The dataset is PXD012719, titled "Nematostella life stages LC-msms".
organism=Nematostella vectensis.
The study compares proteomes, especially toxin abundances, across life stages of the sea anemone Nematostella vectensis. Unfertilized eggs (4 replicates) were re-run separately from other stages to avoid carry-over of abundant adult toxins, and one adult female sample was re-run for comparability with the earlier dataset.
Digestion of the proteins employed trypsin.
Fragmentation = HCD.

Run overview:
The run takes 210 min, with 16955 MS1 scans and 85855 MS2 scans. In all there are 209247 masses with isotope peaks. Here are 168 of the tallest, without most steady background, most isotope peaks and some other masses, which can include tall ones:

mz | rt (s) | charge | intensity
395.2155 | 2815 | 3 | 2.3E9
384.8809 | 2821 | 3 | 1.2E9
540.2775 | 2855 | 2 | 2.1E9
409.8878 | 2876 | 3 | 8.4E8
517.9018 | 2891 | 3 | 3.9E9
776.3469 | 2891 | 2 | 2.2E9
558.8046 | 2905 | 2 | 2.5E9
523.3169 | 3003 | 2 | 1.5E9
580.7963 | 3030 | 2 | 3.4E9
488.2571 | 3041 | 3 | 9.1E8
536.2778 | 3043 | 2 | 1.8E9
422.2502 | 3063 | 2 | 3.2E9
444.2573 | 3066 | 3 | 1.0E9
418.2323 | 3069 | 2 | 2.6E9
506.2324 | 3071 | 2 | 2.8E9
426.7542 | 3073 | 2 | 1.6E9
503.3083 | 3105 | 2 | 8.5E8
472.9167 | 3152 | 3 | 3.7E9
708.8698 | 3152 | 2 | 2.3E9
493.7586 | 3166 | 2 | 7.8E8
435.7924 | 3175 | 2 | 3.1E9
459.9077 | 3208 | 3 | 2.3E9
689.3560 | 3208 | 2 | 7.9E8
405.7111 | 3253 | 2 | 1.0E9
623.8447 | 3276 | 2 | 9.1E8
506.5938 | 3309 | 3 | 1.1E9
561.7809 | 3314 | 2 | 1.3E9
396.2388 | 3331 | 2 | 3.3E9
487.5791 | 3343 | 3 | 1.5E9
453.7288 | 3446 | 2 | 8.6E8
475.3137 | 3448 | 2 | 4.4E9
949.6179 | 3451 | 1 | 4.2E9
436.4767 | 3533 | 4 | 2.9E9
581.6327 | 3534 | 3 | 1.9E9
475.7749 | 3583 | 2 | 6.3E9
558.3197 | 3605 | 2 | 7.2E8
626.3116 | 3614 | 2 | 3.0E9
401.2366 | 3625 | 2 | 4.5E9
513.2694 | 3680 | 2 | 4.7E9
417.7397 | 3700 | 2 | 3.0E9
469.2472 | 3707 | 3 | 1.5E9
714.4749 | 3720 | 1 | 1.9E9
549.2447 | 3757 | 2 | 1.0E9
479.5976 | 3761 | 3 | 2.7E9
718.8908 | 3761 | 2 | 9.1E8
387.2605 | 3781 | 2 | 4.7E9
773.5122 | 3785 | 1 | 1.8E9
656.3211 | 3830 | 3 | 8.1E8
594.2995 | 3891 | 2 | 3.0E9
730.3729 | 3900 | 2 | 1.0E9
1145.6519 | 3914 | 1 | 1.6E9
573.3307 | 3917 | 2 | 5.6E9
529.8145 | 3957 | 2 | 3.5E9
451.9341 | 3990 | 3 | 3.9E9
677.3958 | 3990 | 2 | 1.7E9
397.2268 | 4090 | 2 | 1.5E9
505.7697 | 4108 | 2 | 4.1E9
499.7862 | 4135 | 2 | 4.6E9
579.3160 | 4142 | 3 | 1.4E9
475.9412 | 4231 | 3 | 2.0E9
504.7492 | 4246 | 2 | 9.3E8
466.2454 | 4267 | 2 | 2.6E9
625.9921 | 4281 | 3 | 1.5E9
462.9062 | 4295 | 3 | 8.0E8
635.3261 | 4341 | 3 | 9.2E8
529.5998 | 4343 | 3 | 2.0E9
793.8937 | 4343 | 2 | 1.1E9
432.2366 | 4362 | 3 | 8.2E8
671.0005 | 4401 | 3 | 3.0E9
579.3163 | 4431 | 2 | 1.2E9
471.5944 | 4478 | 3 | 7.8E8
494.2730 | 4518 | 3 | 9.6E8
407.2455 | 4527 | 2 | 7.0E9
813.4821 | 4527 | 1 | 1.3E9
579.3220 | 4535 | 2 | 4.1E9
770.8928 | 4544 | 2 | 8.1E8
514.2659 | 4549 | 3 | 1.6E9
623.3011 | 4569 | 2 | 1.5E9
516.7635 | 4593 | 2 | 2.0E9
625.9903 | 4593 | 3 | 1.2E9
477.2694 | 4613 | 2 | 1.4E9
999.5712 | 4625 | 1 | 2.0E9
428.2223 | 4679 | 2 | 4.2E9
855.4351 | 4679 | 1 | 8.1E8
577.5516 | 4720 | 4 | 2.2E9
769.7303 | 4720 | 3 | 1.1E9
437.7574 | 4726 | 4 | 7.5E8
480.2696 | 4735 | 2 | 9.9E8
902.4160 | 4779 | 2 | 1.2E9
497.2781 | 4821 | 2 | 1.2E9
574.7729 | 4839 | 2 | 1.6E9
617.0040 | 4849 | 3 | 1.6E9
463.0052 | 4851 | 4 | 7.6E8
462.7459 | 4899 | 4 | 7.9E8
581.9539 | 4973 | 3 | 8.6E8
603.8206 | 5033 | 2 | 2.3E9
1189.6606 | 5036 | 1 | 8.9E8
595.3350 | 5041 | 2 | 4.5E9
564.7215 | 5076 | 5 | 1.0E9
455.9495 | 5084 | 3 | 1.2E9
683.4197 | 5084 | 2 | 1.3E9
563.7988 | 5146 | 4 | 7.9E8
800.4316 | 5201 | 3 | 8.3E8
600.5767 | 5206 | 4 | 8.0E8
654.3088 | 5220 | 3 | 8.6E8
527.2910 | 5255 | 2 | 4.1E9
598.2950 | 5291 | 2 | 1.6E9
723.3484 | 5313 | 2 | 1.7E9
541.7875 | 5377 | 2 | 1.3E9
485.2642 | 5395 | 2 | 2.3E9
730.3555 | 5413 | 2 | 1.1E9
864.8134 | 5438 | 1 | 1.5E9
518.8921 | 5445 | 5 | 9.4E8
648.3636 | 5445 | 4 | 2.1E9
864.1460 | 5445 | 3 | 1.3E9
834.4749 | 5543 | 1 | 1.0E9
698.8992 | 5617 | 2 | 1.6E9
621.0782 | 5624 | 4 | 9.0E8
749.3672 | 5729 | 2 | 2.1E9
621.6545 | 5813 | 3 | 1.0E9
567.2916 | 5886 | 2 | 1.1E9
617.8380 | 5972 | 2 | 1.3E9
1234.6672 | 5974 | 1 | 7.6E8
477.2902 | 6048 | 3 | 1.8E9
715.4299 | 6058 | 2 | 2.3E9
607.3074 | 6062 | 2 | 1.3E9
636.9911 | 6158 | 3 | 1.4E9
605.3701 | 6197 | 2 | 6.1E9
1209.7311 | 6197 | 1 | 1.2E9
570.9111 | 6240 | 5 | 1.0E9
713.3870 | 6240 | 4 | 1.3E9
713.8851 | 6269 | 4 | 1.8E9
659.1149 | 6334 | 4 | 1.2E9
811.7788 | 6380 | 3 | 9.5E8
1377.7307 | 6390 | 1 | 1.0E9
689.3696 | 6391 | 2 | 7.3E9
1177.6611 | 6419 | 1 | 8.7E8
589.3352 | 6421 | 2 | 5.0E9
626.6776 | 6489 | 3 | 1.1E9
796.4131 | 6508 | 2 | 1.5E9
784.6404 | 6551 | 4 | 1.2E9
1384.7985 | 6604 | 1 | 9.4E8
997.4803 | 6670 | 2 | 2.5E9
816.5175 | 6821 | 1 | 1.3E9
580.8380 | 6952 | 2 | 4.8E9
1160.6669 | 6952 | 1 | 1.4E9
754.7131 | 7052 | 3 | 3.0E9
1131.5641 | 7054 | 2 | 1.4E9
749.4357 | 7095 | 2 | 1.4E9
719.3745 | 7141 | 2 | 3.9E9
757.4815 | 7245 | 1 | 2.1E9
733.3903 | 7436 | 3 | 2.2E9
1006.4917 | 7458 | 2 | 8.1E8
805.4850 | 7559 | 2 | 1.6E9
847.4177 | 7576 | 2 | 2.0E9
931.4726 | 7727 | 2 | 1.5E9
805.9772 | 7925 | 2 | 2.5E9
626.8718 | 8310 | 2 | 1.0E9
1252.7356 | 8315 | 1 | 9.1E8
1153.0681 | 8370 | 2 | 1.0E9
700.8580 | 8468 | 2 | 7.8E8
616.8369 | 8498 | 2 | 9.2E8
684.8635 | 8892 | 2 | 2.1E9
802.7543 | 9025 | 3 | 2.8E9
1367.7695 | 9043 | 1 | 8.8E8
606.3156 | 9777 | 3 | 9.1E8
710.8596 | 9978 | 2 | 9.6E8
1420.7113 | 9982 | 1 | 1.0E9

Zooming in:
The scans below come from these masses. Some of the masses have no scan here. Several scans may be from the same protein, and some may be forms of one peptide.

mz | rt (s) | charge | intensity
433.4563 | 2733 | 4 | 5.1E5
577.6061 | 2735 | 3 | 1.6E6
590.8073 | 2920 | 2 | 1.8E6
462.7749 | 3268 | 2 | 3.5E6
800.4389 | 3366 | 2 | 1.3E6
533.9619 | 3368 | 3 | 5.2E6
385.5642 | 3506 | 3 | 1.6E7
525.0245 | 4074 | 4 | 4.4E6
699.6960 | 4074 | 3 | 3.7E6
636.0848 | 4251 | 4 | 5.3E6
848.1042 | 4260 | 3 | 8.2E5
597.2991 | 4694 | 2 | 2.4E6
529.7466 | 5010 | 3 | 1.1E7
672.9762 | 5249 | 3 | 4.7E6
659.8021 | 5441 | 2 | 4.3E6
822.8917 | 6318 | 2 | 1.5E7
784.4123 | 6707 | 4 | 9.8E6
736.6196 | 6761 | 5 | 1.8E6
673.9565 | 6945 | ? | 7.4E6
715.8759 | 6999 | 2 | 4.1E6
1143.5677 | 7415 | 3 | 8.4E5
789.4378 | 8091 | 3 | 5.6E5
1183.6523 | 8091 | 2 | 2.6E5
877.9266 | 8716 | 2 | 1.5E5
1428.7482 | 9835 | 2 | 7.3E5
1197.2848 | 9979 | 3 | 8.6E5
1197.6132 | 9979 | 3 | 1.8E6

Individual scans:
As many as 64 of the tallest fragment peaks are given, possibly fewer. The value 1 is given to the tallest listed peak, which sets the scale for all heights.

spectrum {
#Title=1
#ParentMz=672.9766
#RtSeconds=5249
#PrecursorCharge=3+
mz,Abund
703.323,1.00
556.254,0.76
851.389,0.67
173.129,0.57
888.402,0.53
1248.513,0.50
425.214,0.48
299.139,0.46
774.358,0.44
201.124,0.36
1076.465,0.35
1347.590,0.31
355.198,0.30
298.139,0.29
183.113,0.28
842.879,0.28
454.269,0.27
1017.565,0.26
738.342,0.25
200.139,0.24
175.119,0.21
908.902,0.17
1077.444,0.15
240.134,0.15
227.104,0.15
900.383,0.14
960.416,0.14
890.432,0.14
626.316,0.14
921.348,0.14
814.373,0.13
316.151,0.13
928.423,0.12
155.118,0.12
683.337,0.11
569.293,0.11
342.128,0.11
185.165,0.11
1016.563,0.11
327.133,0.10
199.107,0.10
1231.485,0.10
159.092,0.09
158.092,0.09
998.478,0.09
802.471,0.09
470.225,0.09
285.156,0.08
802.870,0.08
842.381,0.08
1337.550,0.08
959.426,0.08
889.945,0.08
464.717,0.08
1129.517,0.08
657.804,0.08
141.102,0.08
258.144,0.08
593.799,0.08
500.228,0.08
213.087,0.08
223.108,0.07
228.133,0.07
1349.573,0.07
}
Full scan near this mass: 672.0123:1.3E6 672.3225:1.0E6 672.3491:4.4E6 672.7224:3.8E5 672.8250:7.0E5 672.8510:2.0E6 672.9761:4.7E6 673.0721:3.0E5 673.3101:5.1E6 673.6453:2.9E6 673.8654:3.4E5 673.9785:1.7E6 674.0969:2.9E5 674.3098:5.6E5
Peptide call: VTDPEKVGDGMNAFMSYR
Probability: 99%
From: Sorting nexin-2 (NEMVEDRAFT_v1g134716, A7SW17)
Annotation: 175.119 y1, 425.214 y3, 556.254 y4, 703.323 y5, 774.358 y6, 888.402 y7, 1076.465 y9, 1248.513 y11, 1347.590 y12, 738.342 y13++, 802.870 y14++, 851.389 y15++, 908.902 y16++, 959.426 y17++, 201.124 b2, 316.151 b3, 998.478 b10, 1129.517 b11, 657.804 b13++, 158.092 y1-NH3, 1231.485 y11-NH3, 842.381 y15-H2O++, 842.879 y15-NH3++, 900.383 y16-NH3++, 183.113 b2-H2O, 298.139 b3-H2O, 173.129 a2, 199.107 internal PE-CO, 213.087 internal DP, 227.104 internal PE, 240.134 internal EK-H2O, 258.144 internal EK, 342.128 internal DPE, 355.198 internal PEK, 454.269 internal PEKV, 470.225 internal DPEK, 626.316 internal PEKVGD

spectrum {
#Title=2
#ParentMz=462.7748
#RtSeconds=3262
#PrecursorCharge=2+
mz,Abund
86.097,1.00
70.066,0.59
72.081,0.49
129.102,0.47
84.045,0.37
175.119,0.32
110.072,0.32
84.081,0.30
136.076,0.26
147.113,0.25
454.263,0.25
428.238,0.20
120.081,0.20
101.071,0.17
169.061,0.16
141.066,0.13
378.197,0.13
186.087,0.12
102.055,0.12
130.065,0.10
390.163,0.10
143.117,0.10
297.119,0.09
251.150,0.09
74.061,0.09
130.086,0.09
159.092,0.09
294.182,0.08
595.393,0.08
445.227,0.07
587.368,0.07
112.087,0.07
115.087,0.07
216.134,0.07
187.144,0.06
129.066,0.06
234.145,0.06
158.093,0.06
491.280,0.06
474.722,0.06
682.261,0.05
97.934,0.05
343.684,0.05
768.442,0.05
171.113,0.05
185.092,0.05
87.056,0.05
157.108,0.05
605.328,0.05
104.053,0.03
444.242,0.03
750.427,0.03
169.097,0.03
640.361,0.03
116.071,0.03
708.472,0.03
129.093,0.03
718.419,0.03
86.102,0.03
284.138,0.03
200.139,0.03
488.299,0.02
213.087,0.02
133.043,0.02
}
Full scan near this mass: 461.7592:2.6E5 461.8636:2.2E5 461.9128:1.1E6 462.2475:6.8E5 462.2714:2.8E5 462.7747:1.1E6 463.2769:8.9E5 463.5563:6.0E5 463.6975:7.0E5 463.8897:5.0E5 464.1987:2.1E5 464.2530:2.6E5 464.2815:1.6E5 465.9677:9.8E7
Peptide call: RLAFVYR
Probability: 90%
From: Large ribosomal subunit protein eL33 (NEMVEDRAFT_v1g240098, A7RR70)
Annotation: 175.119 y1, 768.442 y6, 488.299 b4, 587.368 b5, 750.427 b6, 157.108 y1-H2O, 158.093 y1-NH3, 454.263 p-NH3++, 72.081 immonium V, 86.097 immonium L/I, 112.087 immonium R-NH3, 120.081 immonium F, 136.076 immonium Y

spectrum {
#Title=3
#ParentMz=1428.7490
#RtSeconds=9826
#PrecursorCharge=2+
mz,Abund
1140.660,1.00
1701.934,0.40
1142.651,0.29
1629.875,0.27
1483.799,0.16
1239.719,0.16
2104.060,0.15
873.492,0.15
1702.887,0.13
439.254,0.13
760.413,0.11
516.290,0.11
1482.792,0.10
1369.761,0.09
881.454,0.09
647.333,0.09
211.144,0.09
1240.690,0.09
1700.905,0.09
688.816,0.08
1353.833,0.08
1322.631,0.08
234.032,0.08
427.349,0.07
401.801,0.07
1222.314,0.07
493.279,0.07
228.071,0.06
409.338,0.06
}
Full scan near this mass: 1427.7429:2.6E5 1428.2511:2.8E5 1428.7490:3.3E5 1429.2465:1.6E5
Peptide call: EALEPLVEC(+57.02)IAFNEVPAVLLMQNVR selected as M+2
Probability: 90%
From: BTB domain-containing protein (NEMVEDRAFT_v1g241477, A7RY38)
Annotation: 516.290 y4, 647.333 y5, 760.413 y6, 873.492 y7, 1140.660 y10, 1239.719 y11, 1482.792 y13, 1629.875 y14, 1700.905 y15, 881.454 b8, 211.144 internal PL, 439.254 internal EPLV, 1483.799 y13 isotope

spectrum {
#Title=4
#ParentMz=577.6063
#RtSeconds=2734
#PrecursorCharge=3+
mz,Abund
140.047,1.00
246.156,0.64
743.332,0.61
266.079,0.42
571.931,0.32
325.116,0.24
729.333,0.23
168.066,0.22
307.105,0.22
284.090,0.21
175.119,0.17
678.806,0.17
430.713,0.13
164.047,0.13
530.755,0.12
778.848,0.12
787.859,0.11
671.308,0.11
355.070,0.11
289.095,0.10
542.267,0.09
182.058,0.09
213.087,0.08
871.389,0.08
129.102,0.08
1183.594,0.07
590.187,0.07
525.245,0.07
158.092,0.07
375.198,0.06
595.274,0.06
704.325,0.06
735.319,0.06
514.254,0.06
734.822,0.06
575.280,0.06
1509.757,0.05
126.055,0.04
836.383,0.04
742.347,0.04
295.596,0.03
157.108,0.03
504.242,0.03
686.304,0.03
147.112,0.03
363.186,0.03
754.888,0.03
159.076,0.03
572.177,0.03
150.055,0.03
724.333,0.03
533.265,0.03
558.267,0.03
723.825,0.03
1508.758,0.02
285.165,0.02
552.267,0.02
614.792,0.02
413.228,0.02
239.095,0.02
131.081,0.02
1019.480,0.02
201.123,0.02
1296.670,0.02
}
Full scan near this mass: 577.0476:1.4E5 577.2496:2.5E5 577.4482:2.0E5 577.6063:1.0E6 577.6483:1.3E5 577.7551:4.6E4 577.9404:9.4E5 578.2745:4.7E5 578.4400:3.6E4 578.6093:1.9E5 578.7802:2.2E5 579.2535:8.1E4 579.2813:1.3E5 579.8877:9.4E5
Peptide call: RQQEEAEREAEEAR
Probability: 99%
From: SH3 domain-containing protein (NEMVEDRAFT_v1g79346, A7RF47)
Annotation: 175.119 y1, 246.156 y2, 375.198 y3, 504.242 y4, 575.280 y5, 704.325 y6, 430.713 y7++, 530.755 y9++, 595.274 y10++, 723.825 y12++, 787.859 y13++, 285.165 b2, 413.228 b3, 542.267 b4, 671.308 b5, 742.347 b6, 871.389 b7, 514.254 b8++, 678.806 b11++, 743.332 b12++, 778.848 b13++, 157.108 y1-H2O, 158.092 y1-NH3, 686.304 y6-H2O, 525.245 b4-NH3, 724.333 b6-H2O, 734.822 b12-NH3++, 571.931 p-NH3+++, 735.319 b12-NH3++ isotope

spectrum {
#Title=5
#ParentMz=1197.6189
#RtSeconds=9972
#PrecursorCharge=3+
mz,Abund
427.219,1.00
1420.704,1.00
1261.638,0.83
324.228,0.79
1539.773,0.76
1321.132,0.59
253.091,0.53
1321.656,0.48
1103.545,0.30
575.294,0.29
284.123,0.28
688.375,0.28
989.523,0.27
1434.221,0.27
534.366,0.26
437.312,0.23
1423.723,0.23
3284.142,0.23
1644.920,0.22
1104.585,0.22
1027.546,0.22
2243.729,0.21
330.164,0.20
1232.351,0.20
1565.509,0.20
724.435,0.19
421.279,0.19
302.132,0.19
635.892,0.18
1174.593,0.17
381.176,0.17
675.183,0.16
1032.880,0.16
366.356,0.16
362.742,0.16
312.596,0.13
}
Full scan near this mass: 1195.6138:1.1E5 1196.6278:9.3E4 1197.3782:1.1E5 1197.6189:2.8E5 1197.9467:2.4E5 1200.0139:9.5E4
Peptide call: DSVPLPILIGSGVTLSNMEQYLSANGMIIGSHFK selected as M+2
Probability: 90%
From: Uncharacterized protein (NEMVEDRAFT_v1g175458, A7SXZ2)
Annotation: 575.294 y5, 688.375 y6, 989.523 y9, 1103.545 y10, 1174.593 y11, 1261.638 y12, 1321.132 y25++, 1434.221 y27++, 302.132 b3, 284.123 b3-H2O, 381.176 b4-H2O, 324.228 internal LPI, 421.279 internal PLPI, 437.312 internal LPIL, 534.366 internal PLPIL

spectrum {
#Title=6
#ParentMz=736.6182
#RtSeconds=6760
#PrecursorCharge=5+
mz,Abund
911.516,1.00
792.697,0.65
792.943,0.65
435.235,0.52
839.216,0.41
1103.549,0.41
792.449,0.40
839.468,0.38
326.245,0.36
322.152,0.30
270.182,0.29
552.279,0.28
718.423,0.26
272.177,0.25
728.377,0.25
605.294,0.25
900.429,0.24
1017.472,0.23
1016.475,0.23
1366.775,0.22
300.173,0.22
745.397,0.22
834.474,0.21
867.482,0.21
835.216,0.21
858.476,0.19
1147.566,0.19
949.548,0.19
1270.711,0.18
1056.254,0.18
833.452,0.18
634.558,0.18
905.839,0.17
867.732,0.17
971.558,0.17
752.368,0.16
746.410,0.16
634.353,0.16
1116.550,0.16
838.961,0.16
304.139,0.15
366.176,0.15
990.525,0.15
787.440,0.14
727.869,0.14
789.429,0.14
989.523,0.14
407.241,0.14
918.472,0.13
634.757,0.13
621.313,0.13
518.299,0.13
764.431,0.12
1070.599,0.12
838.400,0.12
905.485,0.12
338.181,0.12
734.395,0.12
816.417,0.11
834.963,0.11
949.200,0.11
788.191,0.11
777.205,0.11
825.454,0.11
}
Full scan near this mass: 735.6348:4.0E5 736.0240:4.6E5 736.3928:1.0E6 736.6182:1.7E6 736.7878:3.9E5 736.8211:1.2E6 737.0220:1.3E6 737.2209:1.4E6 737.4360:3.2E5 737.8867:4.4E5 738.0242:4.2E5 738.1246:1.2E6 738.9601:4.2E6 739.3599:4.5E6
Peptide call: VILWPSHIPYLPRPPSIANQKGELLLHVQFSK selected as M+1
Probability: 80%
From: Prolyl 4-hydroxylase alpha subunit Fe(2+) 2OG dioxygenase domain-containing protein (NEMVEDRAFT_v1g240746, A7RUA0), if the peptide is right
Annotation: 745.397 y6, 858.476 y7, 971.558 y8, 1270.711 y11, 1366.775 y24++, 911.516 y24+++, 949.200 y25+++, 1056.254 y28+++, 326.245 b3, 833.452 b7, 728.377 y6-NH3, 304.139 internal PSH-H2O, 322.152 internal PSH, 338.181 internal SHI, 435.235 internal PSHI

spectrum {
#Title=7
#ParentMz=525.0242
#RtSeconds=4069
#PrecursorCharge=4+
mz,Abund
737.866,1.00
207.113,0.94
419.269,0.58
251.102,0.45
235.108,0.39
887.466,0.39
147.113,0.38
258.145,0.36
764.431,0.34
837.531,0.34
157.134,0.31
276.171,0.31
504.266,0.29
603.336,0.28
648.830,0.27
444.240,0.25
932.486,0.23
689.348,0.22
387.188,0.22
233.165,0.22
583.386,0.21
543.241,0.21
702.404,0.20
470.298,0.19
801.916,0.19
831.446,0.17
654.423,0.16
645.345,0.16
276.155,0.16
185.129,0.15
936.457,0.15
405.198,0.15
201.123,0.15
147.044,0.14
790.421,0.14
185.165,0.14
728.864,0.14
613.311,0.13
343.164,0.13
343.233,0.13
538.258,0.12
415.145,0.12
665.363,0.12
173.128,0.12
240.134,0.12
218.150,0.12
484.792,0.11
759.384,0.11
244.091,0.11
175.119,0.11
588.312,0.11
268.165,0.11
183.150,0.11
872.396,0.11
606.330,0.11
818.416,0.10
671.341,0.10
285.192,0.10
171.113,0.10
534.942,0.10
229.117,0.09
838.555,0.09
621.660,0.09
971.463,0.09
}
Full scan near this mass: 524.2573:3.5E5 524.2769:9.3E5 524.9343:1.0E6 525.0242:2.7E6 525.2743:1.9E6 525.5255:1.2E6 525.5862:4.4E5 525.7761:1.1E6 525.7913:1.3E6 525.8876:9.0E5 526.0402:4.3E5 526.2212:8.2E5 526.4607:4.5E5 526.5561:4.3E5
Peptide call: YAIFKPSDDKTEVVVEEK
Probability: 99%
From: ADF-H domain-containing protein (NEMVEDRAFT_v1g204136, A7RYT0)
Annotation: 147.113 y1, 276.155 y2, 405.198 y3, 504.266 y4, 603.336 y5, 702.404 y6, 831.446 y7, 932.486 y8, 588.312 y10++, 689.348 y12++, 737.866 y13++, 801.916 y14++, 534.942 y14+++, 621.660 y16+++, 645.345 y17+++, 235.108 b2, 258.145 y2-H2O, 387.188 y3-H2O, 728.864 y13-H2O++, 606.330 b5-NH3, 790.421 b7-NH3, 207.113 a2, 157.134 internal AI-CO, 185.129 internal AI, 201.123 internal EV-CO, 229.117 internal EV, 276.171 internal FK, 415.145 internal PSDD, 543.241 internal PSDDK

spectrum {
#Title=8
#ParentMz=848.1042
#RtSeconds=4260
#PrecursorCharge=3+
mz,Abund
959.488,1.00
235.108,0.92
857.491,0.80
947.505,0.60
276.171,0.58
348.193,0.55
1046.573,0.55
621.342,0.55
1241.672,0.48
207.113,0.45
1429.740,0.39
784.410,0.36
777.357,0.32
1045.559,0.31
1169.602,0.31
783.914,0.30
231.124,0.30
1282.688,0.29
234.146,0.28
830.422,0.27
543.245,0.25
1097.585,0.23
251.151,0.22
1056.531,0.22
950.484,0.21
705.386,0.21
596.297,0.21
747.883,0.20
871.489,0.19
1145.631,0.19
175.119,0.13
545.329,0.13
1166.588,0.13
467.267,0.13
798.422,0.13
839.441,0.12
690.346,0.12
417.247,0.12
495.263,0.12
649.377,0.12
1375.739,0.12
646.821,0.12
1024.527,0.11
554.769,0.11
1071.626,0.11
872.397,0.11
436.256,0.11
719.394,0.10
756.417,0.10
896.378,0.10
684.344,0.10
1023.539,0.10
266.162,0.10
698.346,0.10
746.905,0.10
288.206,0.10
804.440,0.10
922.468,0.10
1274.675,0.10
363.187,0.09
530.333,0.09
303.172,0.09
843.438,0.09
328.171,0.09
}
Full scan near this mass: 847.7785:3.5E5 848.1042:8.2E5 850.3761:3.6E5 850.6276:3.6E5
Peptide call: YAIFKPSDDKTEVVVEEKVESK selected as M+2
Probability: 90%
From: ADF-H domain-containing protein (NEMVEDRAFT_v1g204136, A7RYT0)
Annotation: 234.146 y2, 363.187 y3, 719.394 y6, 947.505 y8, 1046.573 y9, 1145.631 y10, 1274.675 y11, 1375.739 y12, 959.488 y17++, 1023.539 y18++, 235.108 b2, 348.193 b3, 495.263 b4, 922.468 b8, 698.346 b12++, 747.883 b13++, 830.422 y7-H2O, 950.484 y17-H2O++, 303.172 b5-H2O++, 207.113 a2, 467.267 a4, 543.245 internal PSDDK

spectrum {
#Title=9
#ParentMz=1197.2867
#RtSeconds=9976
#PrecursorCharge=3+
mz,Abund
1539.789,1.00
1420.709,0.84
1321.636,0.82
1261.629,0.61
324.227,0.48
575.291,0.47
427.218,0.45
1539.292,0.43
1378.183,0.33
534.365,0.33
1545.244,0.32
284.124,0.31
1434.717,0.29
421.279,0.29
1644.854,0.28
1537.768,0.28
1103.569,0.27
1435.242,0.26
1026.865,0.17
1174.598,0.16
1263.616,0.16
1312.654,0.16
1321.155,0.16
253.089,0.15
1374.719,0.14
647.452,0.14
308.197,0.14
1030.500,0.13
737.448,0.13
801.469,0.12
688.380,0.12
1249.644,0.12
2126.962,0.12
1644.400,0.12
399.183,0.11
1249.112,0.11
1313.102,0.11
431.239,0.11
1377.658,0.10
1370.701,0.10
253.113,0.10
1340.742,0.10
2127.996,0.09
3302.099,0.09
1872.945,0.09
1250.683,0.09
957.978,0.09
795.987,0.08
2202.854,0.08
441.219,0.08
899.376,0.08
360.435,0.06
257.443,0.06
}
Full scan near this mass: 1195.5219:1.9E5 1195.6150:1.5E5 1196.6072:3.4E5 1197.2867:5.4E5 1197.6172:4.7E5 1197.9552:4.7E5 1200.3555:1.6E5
Peptide call: DSVPLPILIGSGVTLSN(+0.98)MEQYLSANGMIIGSHFK
Probability: 65%
Lower-ranked matches: DSVPLPILIGSGVTLSNMEQ(+0.98)YLSANGMIIGSHFK 10%; DSVPLPILIGSGVTLSNMEQYLSANGMIIGSHFK selected as M+1 10%
Either deamidation, or the instrument picked a heavier isotope.
From: Uncharacterized protein (NEMVEDRAFT_v1g175458, A7SXZ2)
Annotation for the first candidate: 431.239 y3, 575.291 y5, 688.380 y6, 801.469 y7, 1103.569 y10, 1174.598 y11, 1261.629 y12, 1374.719 y13, 1537.768 y14, 2127.996 y19, 1321.636 y25++, 1378.183 y26++, 1434.717 y27++, 1539.789 y29++, 1644.854 y31++, 399.183 b4, 1313.102 y25-NH3++, 284.124 b3-H2O, 308.197 internal PLP, 324.227 internal LPI, 421.279 internal PLPI, 534.365 internal PLPIL, 647.452 internal PLPILI

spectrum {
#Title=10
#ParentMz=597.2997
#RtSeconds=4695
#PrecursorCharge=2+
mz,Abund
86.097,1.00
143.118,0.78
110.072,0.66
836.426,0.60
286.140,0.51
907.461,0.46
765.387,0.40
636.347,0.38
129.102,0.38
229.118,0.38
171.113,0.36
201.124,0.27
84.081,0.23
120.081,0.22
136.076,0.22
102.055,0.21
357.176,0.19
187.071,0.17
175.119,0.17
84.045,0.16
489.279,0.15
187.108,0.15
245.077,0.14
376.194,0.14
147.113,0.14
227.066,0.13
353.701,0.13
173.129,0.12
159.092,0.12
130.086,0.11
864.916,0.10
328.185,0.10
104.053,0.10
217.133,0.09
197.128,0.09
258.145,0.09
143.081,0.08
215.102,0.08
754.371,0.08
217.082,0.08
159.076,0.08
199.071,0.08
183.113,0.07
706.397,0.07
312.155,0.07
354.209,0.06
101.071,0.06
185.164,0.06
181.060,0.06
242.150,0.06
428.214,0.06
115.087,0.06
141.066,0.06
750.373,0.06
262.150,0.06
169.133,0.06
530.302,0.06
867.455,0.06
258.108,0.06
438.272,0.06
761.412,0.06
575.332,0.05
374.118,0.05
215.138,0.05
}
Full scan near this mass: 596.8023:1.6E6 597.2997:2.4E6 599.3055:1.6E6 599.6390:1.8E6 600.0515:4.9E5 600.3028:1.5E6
Peptide call: ADVAAEFINSR selected as M+1
Probability: 99%
From: NEDD8-activating enzyme E1 catalytic subunit (NEMVEDRAFT_v1g103714, A7S3Z1)
Annotation: 175.119 y1, 262.150 y2, 376.194 y3, 489.279 y4, 636.347 y5, 765.387 y6, 836.426 y7, 907.461 y8, 187.071 b2, 286.140 b3, 357.176 b4, 428.214 b5, 159.076 a2, 258.145 a3, 115.087 internal AA-CO, 143.081 internal AA, 143.118 internal VA-CO, 171.113 internal VA, 187.108 internal DV-CO, 215.102 internal DV, 242.150 internal VAA, 84.045 immonium E-H2O, 86.097 immonium L/I, 102.055 immonium E, 120.081 immonium F

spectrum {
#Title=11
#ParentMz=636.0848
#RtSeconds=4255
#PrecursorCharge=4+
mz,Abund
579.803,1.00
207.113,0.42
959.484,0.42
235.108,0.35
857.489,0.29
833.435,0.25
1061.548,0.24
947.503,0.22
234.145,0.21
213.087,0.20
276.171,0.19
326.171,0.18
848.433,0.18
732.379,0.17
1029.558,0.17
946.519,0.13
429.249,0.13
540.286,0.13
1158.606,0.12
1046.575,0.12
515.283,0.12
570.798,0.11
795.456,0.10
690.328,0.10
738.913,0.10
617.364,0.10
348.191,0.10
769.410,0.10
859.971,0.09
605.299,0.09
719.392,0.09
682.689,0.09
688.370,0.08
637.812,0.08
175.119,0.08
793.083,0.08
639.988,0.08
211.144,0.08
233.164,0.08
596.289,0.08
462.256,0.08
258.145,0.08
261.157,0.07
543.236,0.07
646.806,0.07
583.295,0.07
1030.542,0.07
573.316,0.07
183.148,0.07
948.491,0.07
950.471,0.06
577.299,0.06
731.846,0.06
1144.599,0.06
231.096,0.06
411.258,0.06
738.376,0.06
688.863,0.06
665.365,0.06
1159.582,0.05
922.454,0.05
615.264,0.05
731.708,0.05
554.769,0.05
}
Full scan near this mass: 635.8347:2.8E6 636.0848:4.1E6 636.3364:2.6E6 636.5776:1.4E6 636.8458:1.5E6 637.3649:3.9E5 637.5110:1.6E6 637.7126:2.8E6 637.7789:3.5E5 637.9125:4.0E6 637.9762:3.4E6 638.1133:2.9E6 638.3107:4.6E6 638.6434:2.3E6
Peptide call: YAIFKPSDDKTEVVVEEKVESK selected as M+1
Probability: 99%
From: ADF-H domain-containing protein (NEMVEDRAFT_v1g204136, A7RYT0)
Annotation: 234.145 y2, 462.256 y4, 719.392 y6, 848.433 y7, 947.503 y8, 1046.575 y9, 573.316 y10++, 688.370 y12++, 540.286 y14+++, 959.484 y17++, 639.988 y17+++, 682.689 y18+++, 731.708 y19+++, 769.410 y20+++, 793.083 y21+++, 235.108 b2, 348.191 b3, 922.454 b8, 583.295 b10++, 1029.558 y9-NH3, 515.283 y9-NH3++, 950.471 y17-H2O++, 1144.599 y20-H2O++, 207.113 a2, 213.087 internal TE-H2O, 231.096 internal TE, 233.164 internal IF-CO, 258.145 internal EK, 261.157 internal IF, 276.171 internal FK

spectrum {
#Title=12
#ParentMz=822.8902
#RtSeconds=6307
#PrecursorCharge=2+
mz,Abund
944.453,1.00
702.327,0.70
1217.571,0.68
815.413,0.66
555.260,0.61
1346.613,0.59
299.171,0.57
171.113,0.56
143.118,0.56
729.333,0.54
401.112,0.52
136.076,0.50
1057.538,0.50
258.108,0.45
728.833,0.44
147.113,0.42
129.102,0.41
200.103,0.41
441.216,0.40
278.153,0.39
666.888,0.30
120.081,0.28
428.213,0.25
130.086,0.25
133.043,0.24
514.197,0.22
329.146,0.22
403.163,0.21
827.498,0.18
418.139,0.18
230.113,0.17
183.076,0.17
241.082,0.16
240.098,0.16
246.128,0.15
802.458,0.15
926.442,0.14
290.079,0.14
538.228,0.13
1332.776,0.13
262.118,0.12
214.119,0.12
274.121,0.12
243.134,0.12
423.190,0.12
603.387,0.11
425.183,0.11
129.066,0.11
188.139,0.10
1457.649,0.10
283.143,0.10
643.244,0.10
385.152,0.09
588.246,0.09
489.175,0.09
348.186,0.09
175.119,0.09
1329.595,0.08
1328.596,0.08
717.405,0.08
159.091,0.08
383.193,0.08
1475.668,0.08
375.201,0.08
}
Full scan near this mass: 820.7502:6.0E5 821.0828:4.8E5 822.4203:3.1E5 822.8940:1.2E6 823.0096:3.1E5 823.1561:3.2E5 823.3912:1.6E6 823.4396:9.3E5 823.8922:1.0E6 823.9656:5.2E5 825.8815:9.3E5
Peptide call: VAQEC(+57.02)IELFNYMK
Probability: 99%
From: ADF-H domain-containing protein (NEMVEDRAFT_v1g204136, A7RYT0)
Annotation: 147.113 y1, 278.153 y2, 441.216 y3, 555.260 y4, 702.327 y5, 815.413 y6, 944.453 y7, 1057.538 y8, 1217.571 y9, 1346.613 y10, 171.113 b2, 299.171 b3, 428.213 b4, 588.246 b5, 129.102 y1-H2O, 130.086 y1-NH3, 538.228 y4-NH3, 1328.596 y10-H2O, 1329.595 y10-NH3, 1457.649 y11-NH3, 728.833 y11-H2O++, 729.333 y11-NH3++, 143.118 a2, 200.103 internal AQ, 230.113 internal QE-CO, 240.098 internal QE-H2O, 243.134 internal IE, 246.128 internal C(+57.02)I-CO, 258.108 internal QE, 262.118 internal FN, 274.121 internal C(+57.02)I, 290.079 internal EC(+57.02), 329.146 internal AQE, 375.201 internal LFN, 385.152 internal EC(+57.02)I-H2O, 403.163 internal EC(+57.02)I, 418.139 internal QEC(+57.02), 425.183 internal FNY, 489.175 internal AQEC(+57.02), 120.081 immonium F, 133.043 immonium C(cam), 136.076 immonium Y

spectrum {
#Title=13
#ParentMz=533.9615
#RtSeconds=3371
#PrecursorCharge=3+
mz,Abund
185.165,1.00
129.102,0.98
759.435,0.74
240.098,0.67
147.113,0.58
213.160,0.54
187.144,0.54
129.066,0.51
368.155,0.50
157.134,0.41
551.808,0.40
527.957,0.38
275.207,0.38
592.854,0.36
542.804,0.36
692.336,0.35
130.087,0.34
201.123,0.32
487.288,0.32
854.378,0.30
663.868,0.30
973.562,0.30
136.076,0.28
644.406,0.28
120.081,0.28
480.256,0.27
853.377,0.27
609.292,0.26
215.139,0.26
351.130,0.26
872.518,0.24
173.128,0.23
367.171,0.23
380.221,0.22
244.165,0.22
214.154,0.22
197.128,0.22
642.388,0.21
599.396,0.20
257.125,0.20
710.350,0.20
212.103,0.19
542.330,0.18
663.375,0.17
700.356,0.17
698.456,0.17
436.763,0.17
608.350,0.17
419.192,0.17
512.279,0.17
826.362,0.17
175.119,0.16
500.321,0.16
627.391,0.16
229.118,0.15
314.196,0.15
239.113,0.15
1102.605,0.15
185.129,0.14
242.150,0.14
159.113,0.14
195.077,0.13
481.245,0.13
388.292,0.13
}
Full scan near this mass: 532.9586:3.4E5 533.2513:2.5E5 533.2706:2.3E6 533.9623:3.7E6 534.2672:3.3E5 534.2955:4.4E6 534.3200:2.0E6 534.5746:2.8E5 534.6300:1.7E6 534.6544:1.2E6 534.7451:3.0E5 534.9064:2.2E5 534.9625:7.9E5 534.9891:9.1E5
Peptide call: QQQIETLDQQLKK
Probability: 99%
From: Sorting nexin-2 (NEMVEDRAFT_v1g134716, A7SW17)
Annotation: 147.113 y1, 275.207 y2, 388.292 y3, 644.406 y5, 759.435 y6, 380.221 y6++, 872.518 y7, 436.763 y7++, 973.562 y8, 487.288 y8++, 1102.605 y9, 551.808 y9++, 608.350 y10++, 257.125 b2, 129.102 y1-H2O, 130.087 y1-NH3, 314.196 y5-NH3++, 542.804 y9-H2O++, 663.375 y11-H2O++, 663.868 y11-NH3++, 239.113 b2-H2O, 240.098 b2-NH3, 367.171 b3-H2O, 368.155 b3-NH3, 480.256 b4-H2O, 481.245 b4-NH3, 609.292 b5-H2O, 710.350 b6-H2O, 527.957 p-H2O+++, 187.144 internal TL-CO, 197.128 internal TL-H2O, 201.123 internal LD-CO, 214.154 internal QI-CO, 215.139 internal TL, 229.118 internal LD, 242.150 internal QI

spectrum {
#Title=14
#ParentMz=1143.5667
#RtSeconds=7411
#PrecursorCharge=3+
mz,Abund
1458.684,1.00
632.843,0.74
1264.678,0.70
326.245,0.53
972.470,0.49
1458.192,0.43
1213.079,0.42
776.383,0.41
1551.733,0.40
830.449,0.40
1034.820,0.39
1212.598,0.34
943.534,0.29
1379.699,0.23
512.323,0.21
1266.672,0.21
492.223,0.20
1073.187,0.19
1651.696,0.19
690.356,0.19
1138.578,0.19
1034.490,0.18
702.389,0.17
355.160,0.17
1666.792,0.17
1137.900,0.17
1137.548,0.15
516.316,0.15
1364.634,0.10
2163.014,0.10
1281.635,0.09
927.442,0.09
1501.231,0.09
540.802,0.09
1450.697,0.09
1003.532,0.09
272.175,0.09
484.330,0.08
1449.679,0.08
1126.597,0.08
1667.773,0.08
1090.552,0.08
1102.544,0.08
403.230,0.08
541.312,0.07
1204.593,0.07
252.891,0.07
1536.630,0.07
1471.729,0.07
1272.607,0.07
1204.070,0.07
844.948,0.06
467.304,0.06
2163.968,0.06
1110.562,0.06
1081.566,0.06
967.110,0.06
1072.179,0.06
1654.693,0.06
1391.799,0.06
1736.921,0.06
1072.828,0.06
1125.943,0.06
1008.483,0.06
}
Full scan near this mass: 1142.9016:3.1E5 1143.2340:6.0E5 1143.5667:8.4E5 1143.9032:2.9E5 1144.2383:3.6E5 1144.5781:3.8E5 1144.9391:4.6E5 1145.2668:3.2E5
Peptide call: VLLWPQEHPFGN(+0.98)GVSVDGDDPSHIQWILDR selected as M+1
Probability: 55%
Lower-ranked matches: VLLWPQEHPFGNGVSVDGDDPSHIQWILDR selected as M+2 30%
Either deamidation, or the instrument picked a heavier isotope.
From: NEDD8-activating enzyme E1 catalytic subunit (NEMVEDRAFT_v1g103714, A7S3Z1)
Annotation for the first candidate: 403.230 y3, 516.316 y4, 702.389 y5, 830.449 y6, 943.534 y7, 540.802 y8++, 1264.678 y10, 632.843 y10++, 1379.699 y11, 690.356 y11++, 1551.733 y13, 776.383 y13++, 1666.792 y14, 1213.079 y22++, 1458.684 y26++, 1034.820 y27+++, 326.245 b3, 512.323 b4, 1003.532 b8, 2163.968 b20, 2163.014 y20-H2O, 1204.070 y22-H2O++, 1272.607 y23-H2O++, 1449.679 y26-H2O++, 484.330 a4, 1137.548 p-NH3+++, 355.160 internal PQE, 492.223 internal PQEH, 541.312 internal IQWI

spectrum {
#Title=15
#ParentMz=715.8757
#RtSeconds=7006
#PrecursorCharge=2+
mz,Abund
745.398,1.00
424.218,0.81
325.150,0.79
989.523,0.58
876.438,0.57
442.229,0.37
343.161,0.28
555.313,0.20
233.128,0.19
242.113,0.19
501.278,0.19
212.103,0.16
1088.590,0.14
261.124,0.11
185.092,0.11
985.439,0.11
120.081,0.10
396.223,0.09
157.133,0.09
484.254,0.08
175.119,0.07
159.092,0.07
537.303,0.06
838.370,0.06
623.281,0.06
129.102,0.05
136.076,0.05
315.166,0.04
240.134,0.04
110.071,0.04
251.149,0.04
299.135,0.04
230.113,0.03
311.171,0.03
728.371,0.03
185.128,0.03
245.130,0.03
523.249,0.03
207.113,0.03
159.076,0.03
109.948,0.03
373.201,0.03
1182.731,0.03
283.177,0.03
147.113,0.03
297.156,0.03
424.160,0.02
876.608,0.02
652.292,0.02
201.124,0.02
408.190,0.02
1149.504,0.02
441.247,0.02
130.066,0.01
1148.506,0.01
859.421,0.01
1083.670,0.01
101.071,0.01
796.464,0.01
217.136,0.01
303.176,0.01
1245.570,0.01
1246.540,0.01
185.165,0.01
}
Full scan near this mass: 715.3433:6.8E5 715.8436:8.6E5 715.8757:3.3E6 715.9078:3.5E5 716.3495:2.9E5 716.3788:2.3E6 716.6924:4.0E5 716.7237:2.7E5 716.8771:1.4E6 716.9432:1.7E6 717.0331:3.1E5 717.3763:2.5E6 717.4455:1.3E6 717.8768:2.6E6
Peptide call: no reliable match
A peptide near this m/z would explain some peaks: AIPYFWENFDK (2+), giving 147.113 y1, 185.128 b2, 523.249 y4, 652.292 y5, 838.370 y6, 985.439 y7, 1148.506 y8

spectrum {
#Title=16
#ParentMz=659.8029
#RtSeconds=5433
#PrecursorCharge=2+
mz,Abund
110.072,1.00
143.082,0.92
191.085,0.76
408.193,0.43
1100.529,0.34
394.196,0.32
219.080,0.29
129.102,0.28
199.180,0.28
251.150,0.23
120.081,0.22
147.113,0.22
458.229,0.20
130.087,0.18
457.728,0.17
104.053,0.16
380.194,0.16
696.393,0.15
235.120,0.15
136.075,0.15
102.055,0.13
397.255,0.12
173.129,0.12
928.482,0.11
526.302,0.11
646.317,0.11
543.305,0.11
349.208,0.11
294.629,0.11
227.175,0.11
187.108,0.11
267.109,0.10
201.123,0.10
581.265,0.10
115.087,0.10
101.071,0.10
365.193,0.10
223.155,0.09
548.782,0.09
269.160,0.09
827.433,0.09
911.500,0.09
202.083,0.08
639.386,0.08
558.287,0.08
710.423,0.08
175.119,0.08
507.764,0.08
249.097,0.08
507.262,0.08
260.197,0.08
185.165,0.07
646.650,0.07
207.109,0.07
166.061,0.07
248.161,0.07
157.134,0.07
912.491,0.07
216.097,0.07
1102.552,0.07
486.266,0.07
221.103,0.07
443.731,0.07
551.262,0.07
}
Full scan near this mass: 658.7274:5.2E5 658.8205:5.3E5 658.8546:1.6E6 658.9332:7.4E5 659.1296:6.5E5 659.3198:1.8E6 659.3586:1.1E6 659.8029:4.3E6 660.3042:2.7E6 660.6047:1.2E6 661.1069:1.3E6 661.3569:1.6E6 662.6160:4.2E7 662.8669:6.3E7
Peptide call: SMGDTMFSLTTK
Probability: 99%
From: Sorting nexin-2 (NEMVEDRAFT_v1g134716, A7SW17)
Annotation: 147.113 y1, 248.161 y2, 349.208 y3, 696.393 y6, 827.433 y7, 928.482 y8, 1100.529 y10, 219.080 b2, 129.102 y1-H2O, 130.087 y1-NH3, 191.085 a2, 104.053 immonium M, 120.081 immonium F

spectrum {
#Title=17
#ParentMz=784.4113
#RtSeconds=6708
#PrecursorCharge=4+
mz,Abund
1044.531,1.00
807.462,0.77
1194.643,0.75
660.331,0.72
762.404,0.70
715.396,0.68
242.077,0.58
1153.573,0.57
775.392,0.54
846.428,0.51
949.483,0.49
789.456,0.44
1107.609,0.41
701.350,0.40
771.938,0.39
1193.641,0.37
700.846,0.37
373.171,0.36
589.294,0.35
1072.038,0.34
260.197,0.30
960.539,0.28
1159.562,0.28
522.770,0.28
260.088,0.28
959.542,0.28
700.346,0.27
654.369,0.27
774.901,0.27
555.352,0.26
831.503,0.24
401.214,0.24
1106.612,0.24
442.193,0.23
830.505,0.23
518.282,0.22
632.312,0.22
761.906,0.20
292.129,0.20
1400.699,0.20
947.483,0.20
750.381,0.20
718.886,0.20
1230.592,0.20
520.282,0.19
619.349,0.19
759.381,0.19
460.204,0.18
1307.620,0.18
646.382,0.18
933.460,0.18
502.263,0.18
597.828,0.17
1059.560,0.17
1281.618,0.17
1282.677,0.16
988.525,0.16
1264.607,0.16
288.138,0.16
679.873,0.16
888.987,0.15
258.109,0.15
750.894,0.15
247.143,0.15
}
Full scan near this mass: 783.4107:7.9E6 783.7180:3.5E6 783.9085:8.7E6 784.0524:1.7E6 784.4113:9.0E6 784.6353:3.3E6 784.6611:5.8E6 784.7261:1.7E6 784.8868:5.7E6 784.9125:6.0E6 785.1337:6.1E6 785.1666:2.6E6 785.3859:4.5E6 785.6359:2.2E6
Peptide call: KLDVVPPHVIMEALAYQADPTSVASTPER
Probability: 98%
From: BTB domain-containing protein (NEMVEDRAFT_v1g241477, A7RY38)
Annotation: 401.214 y3, 502.263 y4, 589.294 y5, 660.331 y6, 846.428 y8, 947.483 y9, 1044.531 y10, 522.770 y10++, 1159.562 y11, 1230.592 y12, 555.352 b5, 679.873 b12++, 715.396 b13++, 771.938 b14++, 807.462 b15++, 888.987 b16++, 988.525 b18++, 1281.618 y24-H2O++

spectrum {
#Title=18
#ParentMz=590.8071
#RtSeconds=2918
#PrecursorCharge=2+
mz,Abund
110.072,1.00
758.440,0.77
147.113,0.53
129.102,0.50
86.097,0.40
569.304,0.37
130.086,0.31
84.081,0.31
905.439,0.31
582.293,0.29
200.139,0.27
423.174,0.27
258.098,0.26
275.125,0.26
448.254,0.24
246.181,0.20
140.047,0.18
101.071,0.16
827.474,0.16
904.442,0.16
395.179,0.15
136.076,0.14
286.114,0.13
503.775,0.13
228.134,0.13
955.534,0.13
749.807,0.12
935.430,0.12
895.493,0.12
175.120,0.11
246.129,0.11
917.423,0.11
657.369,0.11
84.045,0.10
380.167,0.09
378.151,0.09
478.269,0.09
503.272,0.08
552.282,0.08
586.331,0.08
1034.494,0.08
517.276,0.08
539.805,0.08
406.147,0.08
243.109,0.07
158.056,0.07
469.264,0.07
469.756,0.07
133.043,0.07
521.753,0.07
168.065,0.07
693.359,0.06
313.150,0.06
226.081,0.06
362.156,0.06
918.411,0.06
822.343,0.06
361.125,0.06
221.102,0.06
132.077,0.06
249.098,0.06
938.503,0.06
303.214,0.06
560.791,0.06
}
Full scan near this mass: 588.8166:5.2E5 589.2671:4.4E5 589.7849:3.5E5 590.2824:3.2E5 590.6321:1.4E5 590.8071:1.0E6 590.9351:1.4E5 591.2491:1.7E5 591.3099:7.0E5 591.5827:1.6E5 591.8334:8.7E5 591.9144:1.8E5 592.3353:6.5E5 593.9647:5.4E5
Peptide call: (+43.01)-NQHPNTSLVK
Probability: 75%
From: Large ribosomal subunit protein eL33 (NEMVEDRAFT_v1g240098, A7RR70), if the peptide is right
Annotation: 147.113 y1, 246.181 y2, 758.440 y7, 895.493 y8, 448.254 y8++, 158.056 b1, 286.114 b2, 423.174 b3, 822.343 b7, 935.430 b8, 1034.494 b9, 129.102 y1-H2O, 130.086 y1-NH3, 503.272 y9-H2O++, 503.775 y9-NH3++, 406.147 b3-NH3, 917.423 b8-H2O, 918.411 b8-NH3, 395.179 a3, 582.293 p-NH3++, 313.150 internal PNT, 84.045 immonium Q-NH3, 84.081 immonium K-NH3, 86.097 immonium L/I, 101.071 immonium Q, 110.072 immonium H

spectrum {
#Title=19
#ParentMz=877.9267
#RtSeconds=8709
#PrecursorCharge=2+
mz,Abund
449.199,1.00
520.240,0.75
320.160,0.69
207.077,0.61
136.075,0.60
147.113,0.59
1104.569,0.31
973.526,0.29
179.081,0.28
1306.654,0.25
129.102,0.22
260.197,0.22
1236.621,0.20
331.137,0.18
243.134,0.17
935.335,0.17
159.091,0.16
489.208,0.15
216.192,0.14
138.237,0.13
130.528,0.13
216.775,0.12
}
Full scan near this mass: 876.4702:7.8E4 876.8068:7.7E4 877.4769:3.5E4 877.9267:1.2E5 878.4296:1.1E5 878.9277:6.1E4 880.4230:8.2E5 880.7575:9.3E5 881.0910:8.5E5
Peptide call: (+43.01)-YLEAMMDTQQQLIK
Probability: 90%
From: Sorting nexin-2 (NEMVEDRAFT_v1g134716, A7SW17)
Annotation: 147.113 y1, 260.197 y2, 973.526 y8, 1104.569 y9, 1306.654 y11, 207.077 b1, 320.160 b2, 449.199 b3, 520.240 b4, 129.102 y1-H2O, 179.081 a1, 243.134 internal LE, 136.075 immonium Y

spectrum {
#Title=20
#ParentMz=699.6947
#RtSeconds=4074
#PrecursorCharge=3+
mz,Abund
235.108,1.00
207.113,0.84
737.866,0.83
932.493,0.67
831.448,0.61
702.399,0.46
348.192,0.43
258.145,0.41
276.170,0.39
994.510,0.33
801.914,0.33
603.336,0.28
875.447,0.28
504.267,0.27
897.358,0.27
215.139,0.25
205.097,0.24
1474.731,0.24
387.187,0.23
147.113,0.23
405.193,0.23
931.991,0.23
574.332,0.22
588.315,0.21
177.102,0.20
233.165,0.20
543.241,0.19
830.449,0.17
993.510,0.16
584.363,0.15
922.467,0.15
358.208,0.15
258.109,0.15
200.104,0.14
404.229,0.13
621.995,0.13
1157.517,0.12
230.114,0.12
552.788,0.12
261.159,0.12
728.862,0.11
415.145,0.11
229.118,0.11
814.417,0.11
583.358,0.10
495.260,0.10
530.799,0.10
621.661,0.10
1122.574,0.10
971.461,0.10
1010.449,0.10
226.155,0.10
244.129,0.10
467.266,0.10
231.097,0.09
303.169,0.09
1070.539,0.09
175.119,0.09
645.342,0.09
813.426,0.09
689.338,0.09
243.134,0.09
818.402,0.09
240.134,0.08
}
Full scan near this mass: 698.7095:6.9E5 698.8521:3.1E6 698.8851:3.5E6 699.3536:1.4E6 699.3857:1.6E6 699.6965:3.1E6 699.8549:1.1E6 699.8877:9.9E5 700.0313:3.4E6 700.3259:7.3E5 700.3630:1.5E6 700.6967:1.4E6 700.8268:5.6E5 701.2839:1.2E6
The same neutral mass as scan 7, at another charge and at about the same time. Shared peaks include that scan's y7, y8, y10++, y12++, y13++, y14++, y16+++ and y17+++.
Peptide call: YAIFKPSDDKTEVVVEEK
Probability: 99%
From: ADF-H domain-containing protein (NEMVEDRAFT_v1g204136, A7RYT0)
Annotation: 147.113 y1, 405.193 y3, 504.267 y4, 603.336 y5, 702.399 y6, 831.448 y7, 932.493 y8, 530.799 y9++, 588.315 y10++, 689.338 y12++, 1474.731 y13, 737.866 y13++, 801.914 y14++, 875.447 y15++, 931.991 y16++, 621.661 y16+++, 645.342 y17+++, 235.108 b2, 348.192 b3, 495.260 b4, 404.229 b7++, 922.467 b8, 258.145 y2-H2O, 387.187 y3-H2O, 813.426 y7-H2O, 814.417 y7-NH3, 728.862 y13-H2O++, 207.113 a2, 467.266 a4, 226.155 internal KP, 229.118 internal EV, 231.097 internal TE, 233.165 internal IF-CO, 244.129 internal DK, 261.159 internal IF, 276.170 internal FK, 415.145 internal PSDD, 543.241 internal PSDDK, 621.995 y16+++ isotope

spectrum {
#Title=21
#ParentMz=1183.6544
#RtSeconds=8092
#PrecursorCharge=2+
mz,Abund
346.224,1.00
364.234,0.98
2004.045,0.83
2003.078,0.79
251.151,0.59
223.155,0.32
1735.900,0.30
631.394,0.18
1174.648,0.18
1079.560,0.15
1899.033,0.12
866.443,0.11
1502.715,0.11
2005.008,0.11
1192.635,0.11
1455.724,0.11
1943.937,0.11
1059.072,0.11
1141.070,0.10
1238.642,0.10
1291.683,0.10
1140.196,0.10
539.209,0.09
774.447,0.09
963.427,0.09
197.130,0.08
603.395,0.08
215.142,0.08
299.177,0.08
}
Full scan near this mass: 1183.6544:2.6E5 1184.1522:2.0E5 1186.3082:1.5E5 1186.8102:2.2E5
Peptide call: HIIPAVASTNAVIAAAC(+57.02)ALEVFK
Probability: 90%
From: NEDD8-activating enzyme E1 catalytic subunit (NEMVEDRAFT_v1g103714, A7S3Z1)
Annotation: 866.443 y7, 1079.560 y10, 1192.635 y11, 1291.683 y12, 1735.900 y17, 2003.078 y20, 251.151 b2, 364.234 b3, 631.394 b6, 1174.648 b12, 346.224 b3-H2O, 223.155 a2, 603.395 a6

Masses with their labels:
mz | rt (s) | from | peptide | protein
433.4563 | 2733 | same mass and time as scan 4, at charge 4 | RQQEEAEREAEEAR | SH3 domain-containing protein (A7RF47)
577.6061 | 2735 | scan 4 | RQQEEAEREAEEAR | SH3 domain-containing protein (A7RF47)
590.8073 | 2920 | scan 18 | (+43.01)-NQHPNTSLVK (uncertain) | Large ribosomal subunit protein eL33 (A7RR70), if the peptide is right
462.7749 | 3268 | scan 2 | RLAFVYR | Large ribosomal subunit protein eL33 (A7RR70)
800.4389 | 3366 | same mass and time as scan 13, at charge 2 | QQQIETLDQQLKK | Sorting nexin-2 (A7SW17)
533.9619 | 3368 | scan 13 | QQQIETLDQQLKK | Sorting nexin-2 (A7SW17)
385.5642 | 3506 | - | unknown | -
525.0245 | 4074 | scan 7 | YAIFKPSDDKTEVVVEEK | ADF-H domain-containing protein (A7RYT0)
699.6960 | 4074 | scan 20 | YAIFKPSDDKTEVVVEEK | ADF-H domain-containing protein (A7RYT0)
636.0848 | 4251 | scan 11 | YAIFKPSDDKTEVVVEEKVESK selected as M+1 | ADF-H domain-containing protein (A7RYT0)
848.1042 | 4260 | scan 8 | YAIFKPSDDKTEVVVEEKVESK selected as M+2 | ADF-H domain-containing protein (A7RYT0)
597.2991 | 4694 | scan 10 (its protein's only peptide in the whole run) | ADVAAEFINSR selected as M+1 | NEDD8-activating enzyme E1 catalytic subunit (A7S3Z1) (rests on one peptide)
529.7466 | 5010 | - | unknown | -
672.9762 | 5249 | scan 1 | VTDPEKVGDGMNAFMSYR | Sorting nexin-2 (A7SW17)
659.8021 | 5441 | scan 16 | SMGDTMFSLTTK | Sorting nexin-2 (A7SW17)
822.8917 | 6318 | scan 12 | VAQEC(+57.02)IELFNYMK | ADF-H domain-containing protein (A7RYT0)
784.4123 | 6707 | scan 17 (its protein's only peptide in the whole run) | KLDVVPPHVIMEALAYQADPTSVASTPER | BTB domain-containing protein (A7RY38) (rests on one peptide)
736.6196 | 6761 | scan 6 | VILWPSHIPYLPRPPSIANQKGELLLHVQFSK selected as M+1 (uncertain) | Prolyl 4-hydroxylase alpha subunit Fe(2+) 2OG dioxygenase domain-containing protein (A7RUA0), if the peptide is right
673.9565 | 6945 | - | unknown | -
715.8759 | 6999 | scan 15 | unknown | -
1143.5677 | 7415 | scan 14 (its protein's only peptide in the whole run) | VLLWPQEHPFGN(+0.98)GVSVDGDDPSHIQWILDR selected as M+1 (uncertain) | NEDD8-activating enzyme E1 catalytic subunit (A7S3Z1) (rests on one peptide)
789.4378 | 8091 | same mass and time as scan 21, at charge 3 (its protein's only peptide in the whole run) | HIIPAVASTNAVIAAAC(+57.02)ALEVFK | NEDD8-activating enzyme E1 catalytic subunit (A7S3Z1) (rests on one peptide)
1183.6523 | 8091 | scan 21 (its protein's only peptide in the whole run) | HIIPAVASTNAVIAAAC(+57.02)ALEVFK | NEDD8-activating enzyme E1 catalytic subunit (A7S3Z1) (rests on one peptide)
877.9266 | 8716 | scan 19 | (+43.01)-YLEAMMDTQQQLIK | Sorting nexin-2 (A7SW17)
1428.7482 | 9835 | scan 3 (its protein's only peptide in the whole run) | EALEPLVEC(+57.02)IAFNEVPAVLLMQNVR selected as M+2 | BTB domain-containing protein (A7RY38) (rests on one peptide)
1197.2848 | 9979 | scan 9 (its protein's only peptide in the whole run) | DSVPLPILIGSGVTLSN(+0.98)MEQYLSANGMIIGSHFK (uncertain) | Uncharacterized protein (A7SXZ2) (rests on one peptide)
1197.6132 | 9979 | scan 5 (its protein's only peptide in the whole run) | DSVPLPILIGSGVTLSNMEQYLSANGMIIGSHFK selected as M+2 | Uncharacterized protein (A7SXZ2) (rests on one peptide)

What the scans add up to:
- Scans 1, 13, 16 and 19: 4 peptides of Sorting nexin-2 (NEMVEDRAFT_v1g134716, A7SW17). These scans cover residues 18-35, 159-170, 182-194 and 365-378 of its 391 residues.
- Scans 3 and 17: 2 peptides of BTB domain-containing protein (NEMVEDRAFT_v1g241477, A7RY38). These scans cover residues 268-321 of its 342 residues.
- Scans 7, 8, 11, 12 and 20: 3 peptides of ADF-H domain-containing protein (NEMVEDRAFT_v1g204136, A7RYT0). These scans cover residues 17-29 and 42-63 of its 285 residues.
- Scans 10, 14 and 21: 3 peptides of NEDD8-activating enzyme E1 catalytic subunit (NEMVEDRAFT_v1g103714, A7S3Z1). These scans cover residues 97-107, 228-257 and 281-303 of its 439 residues.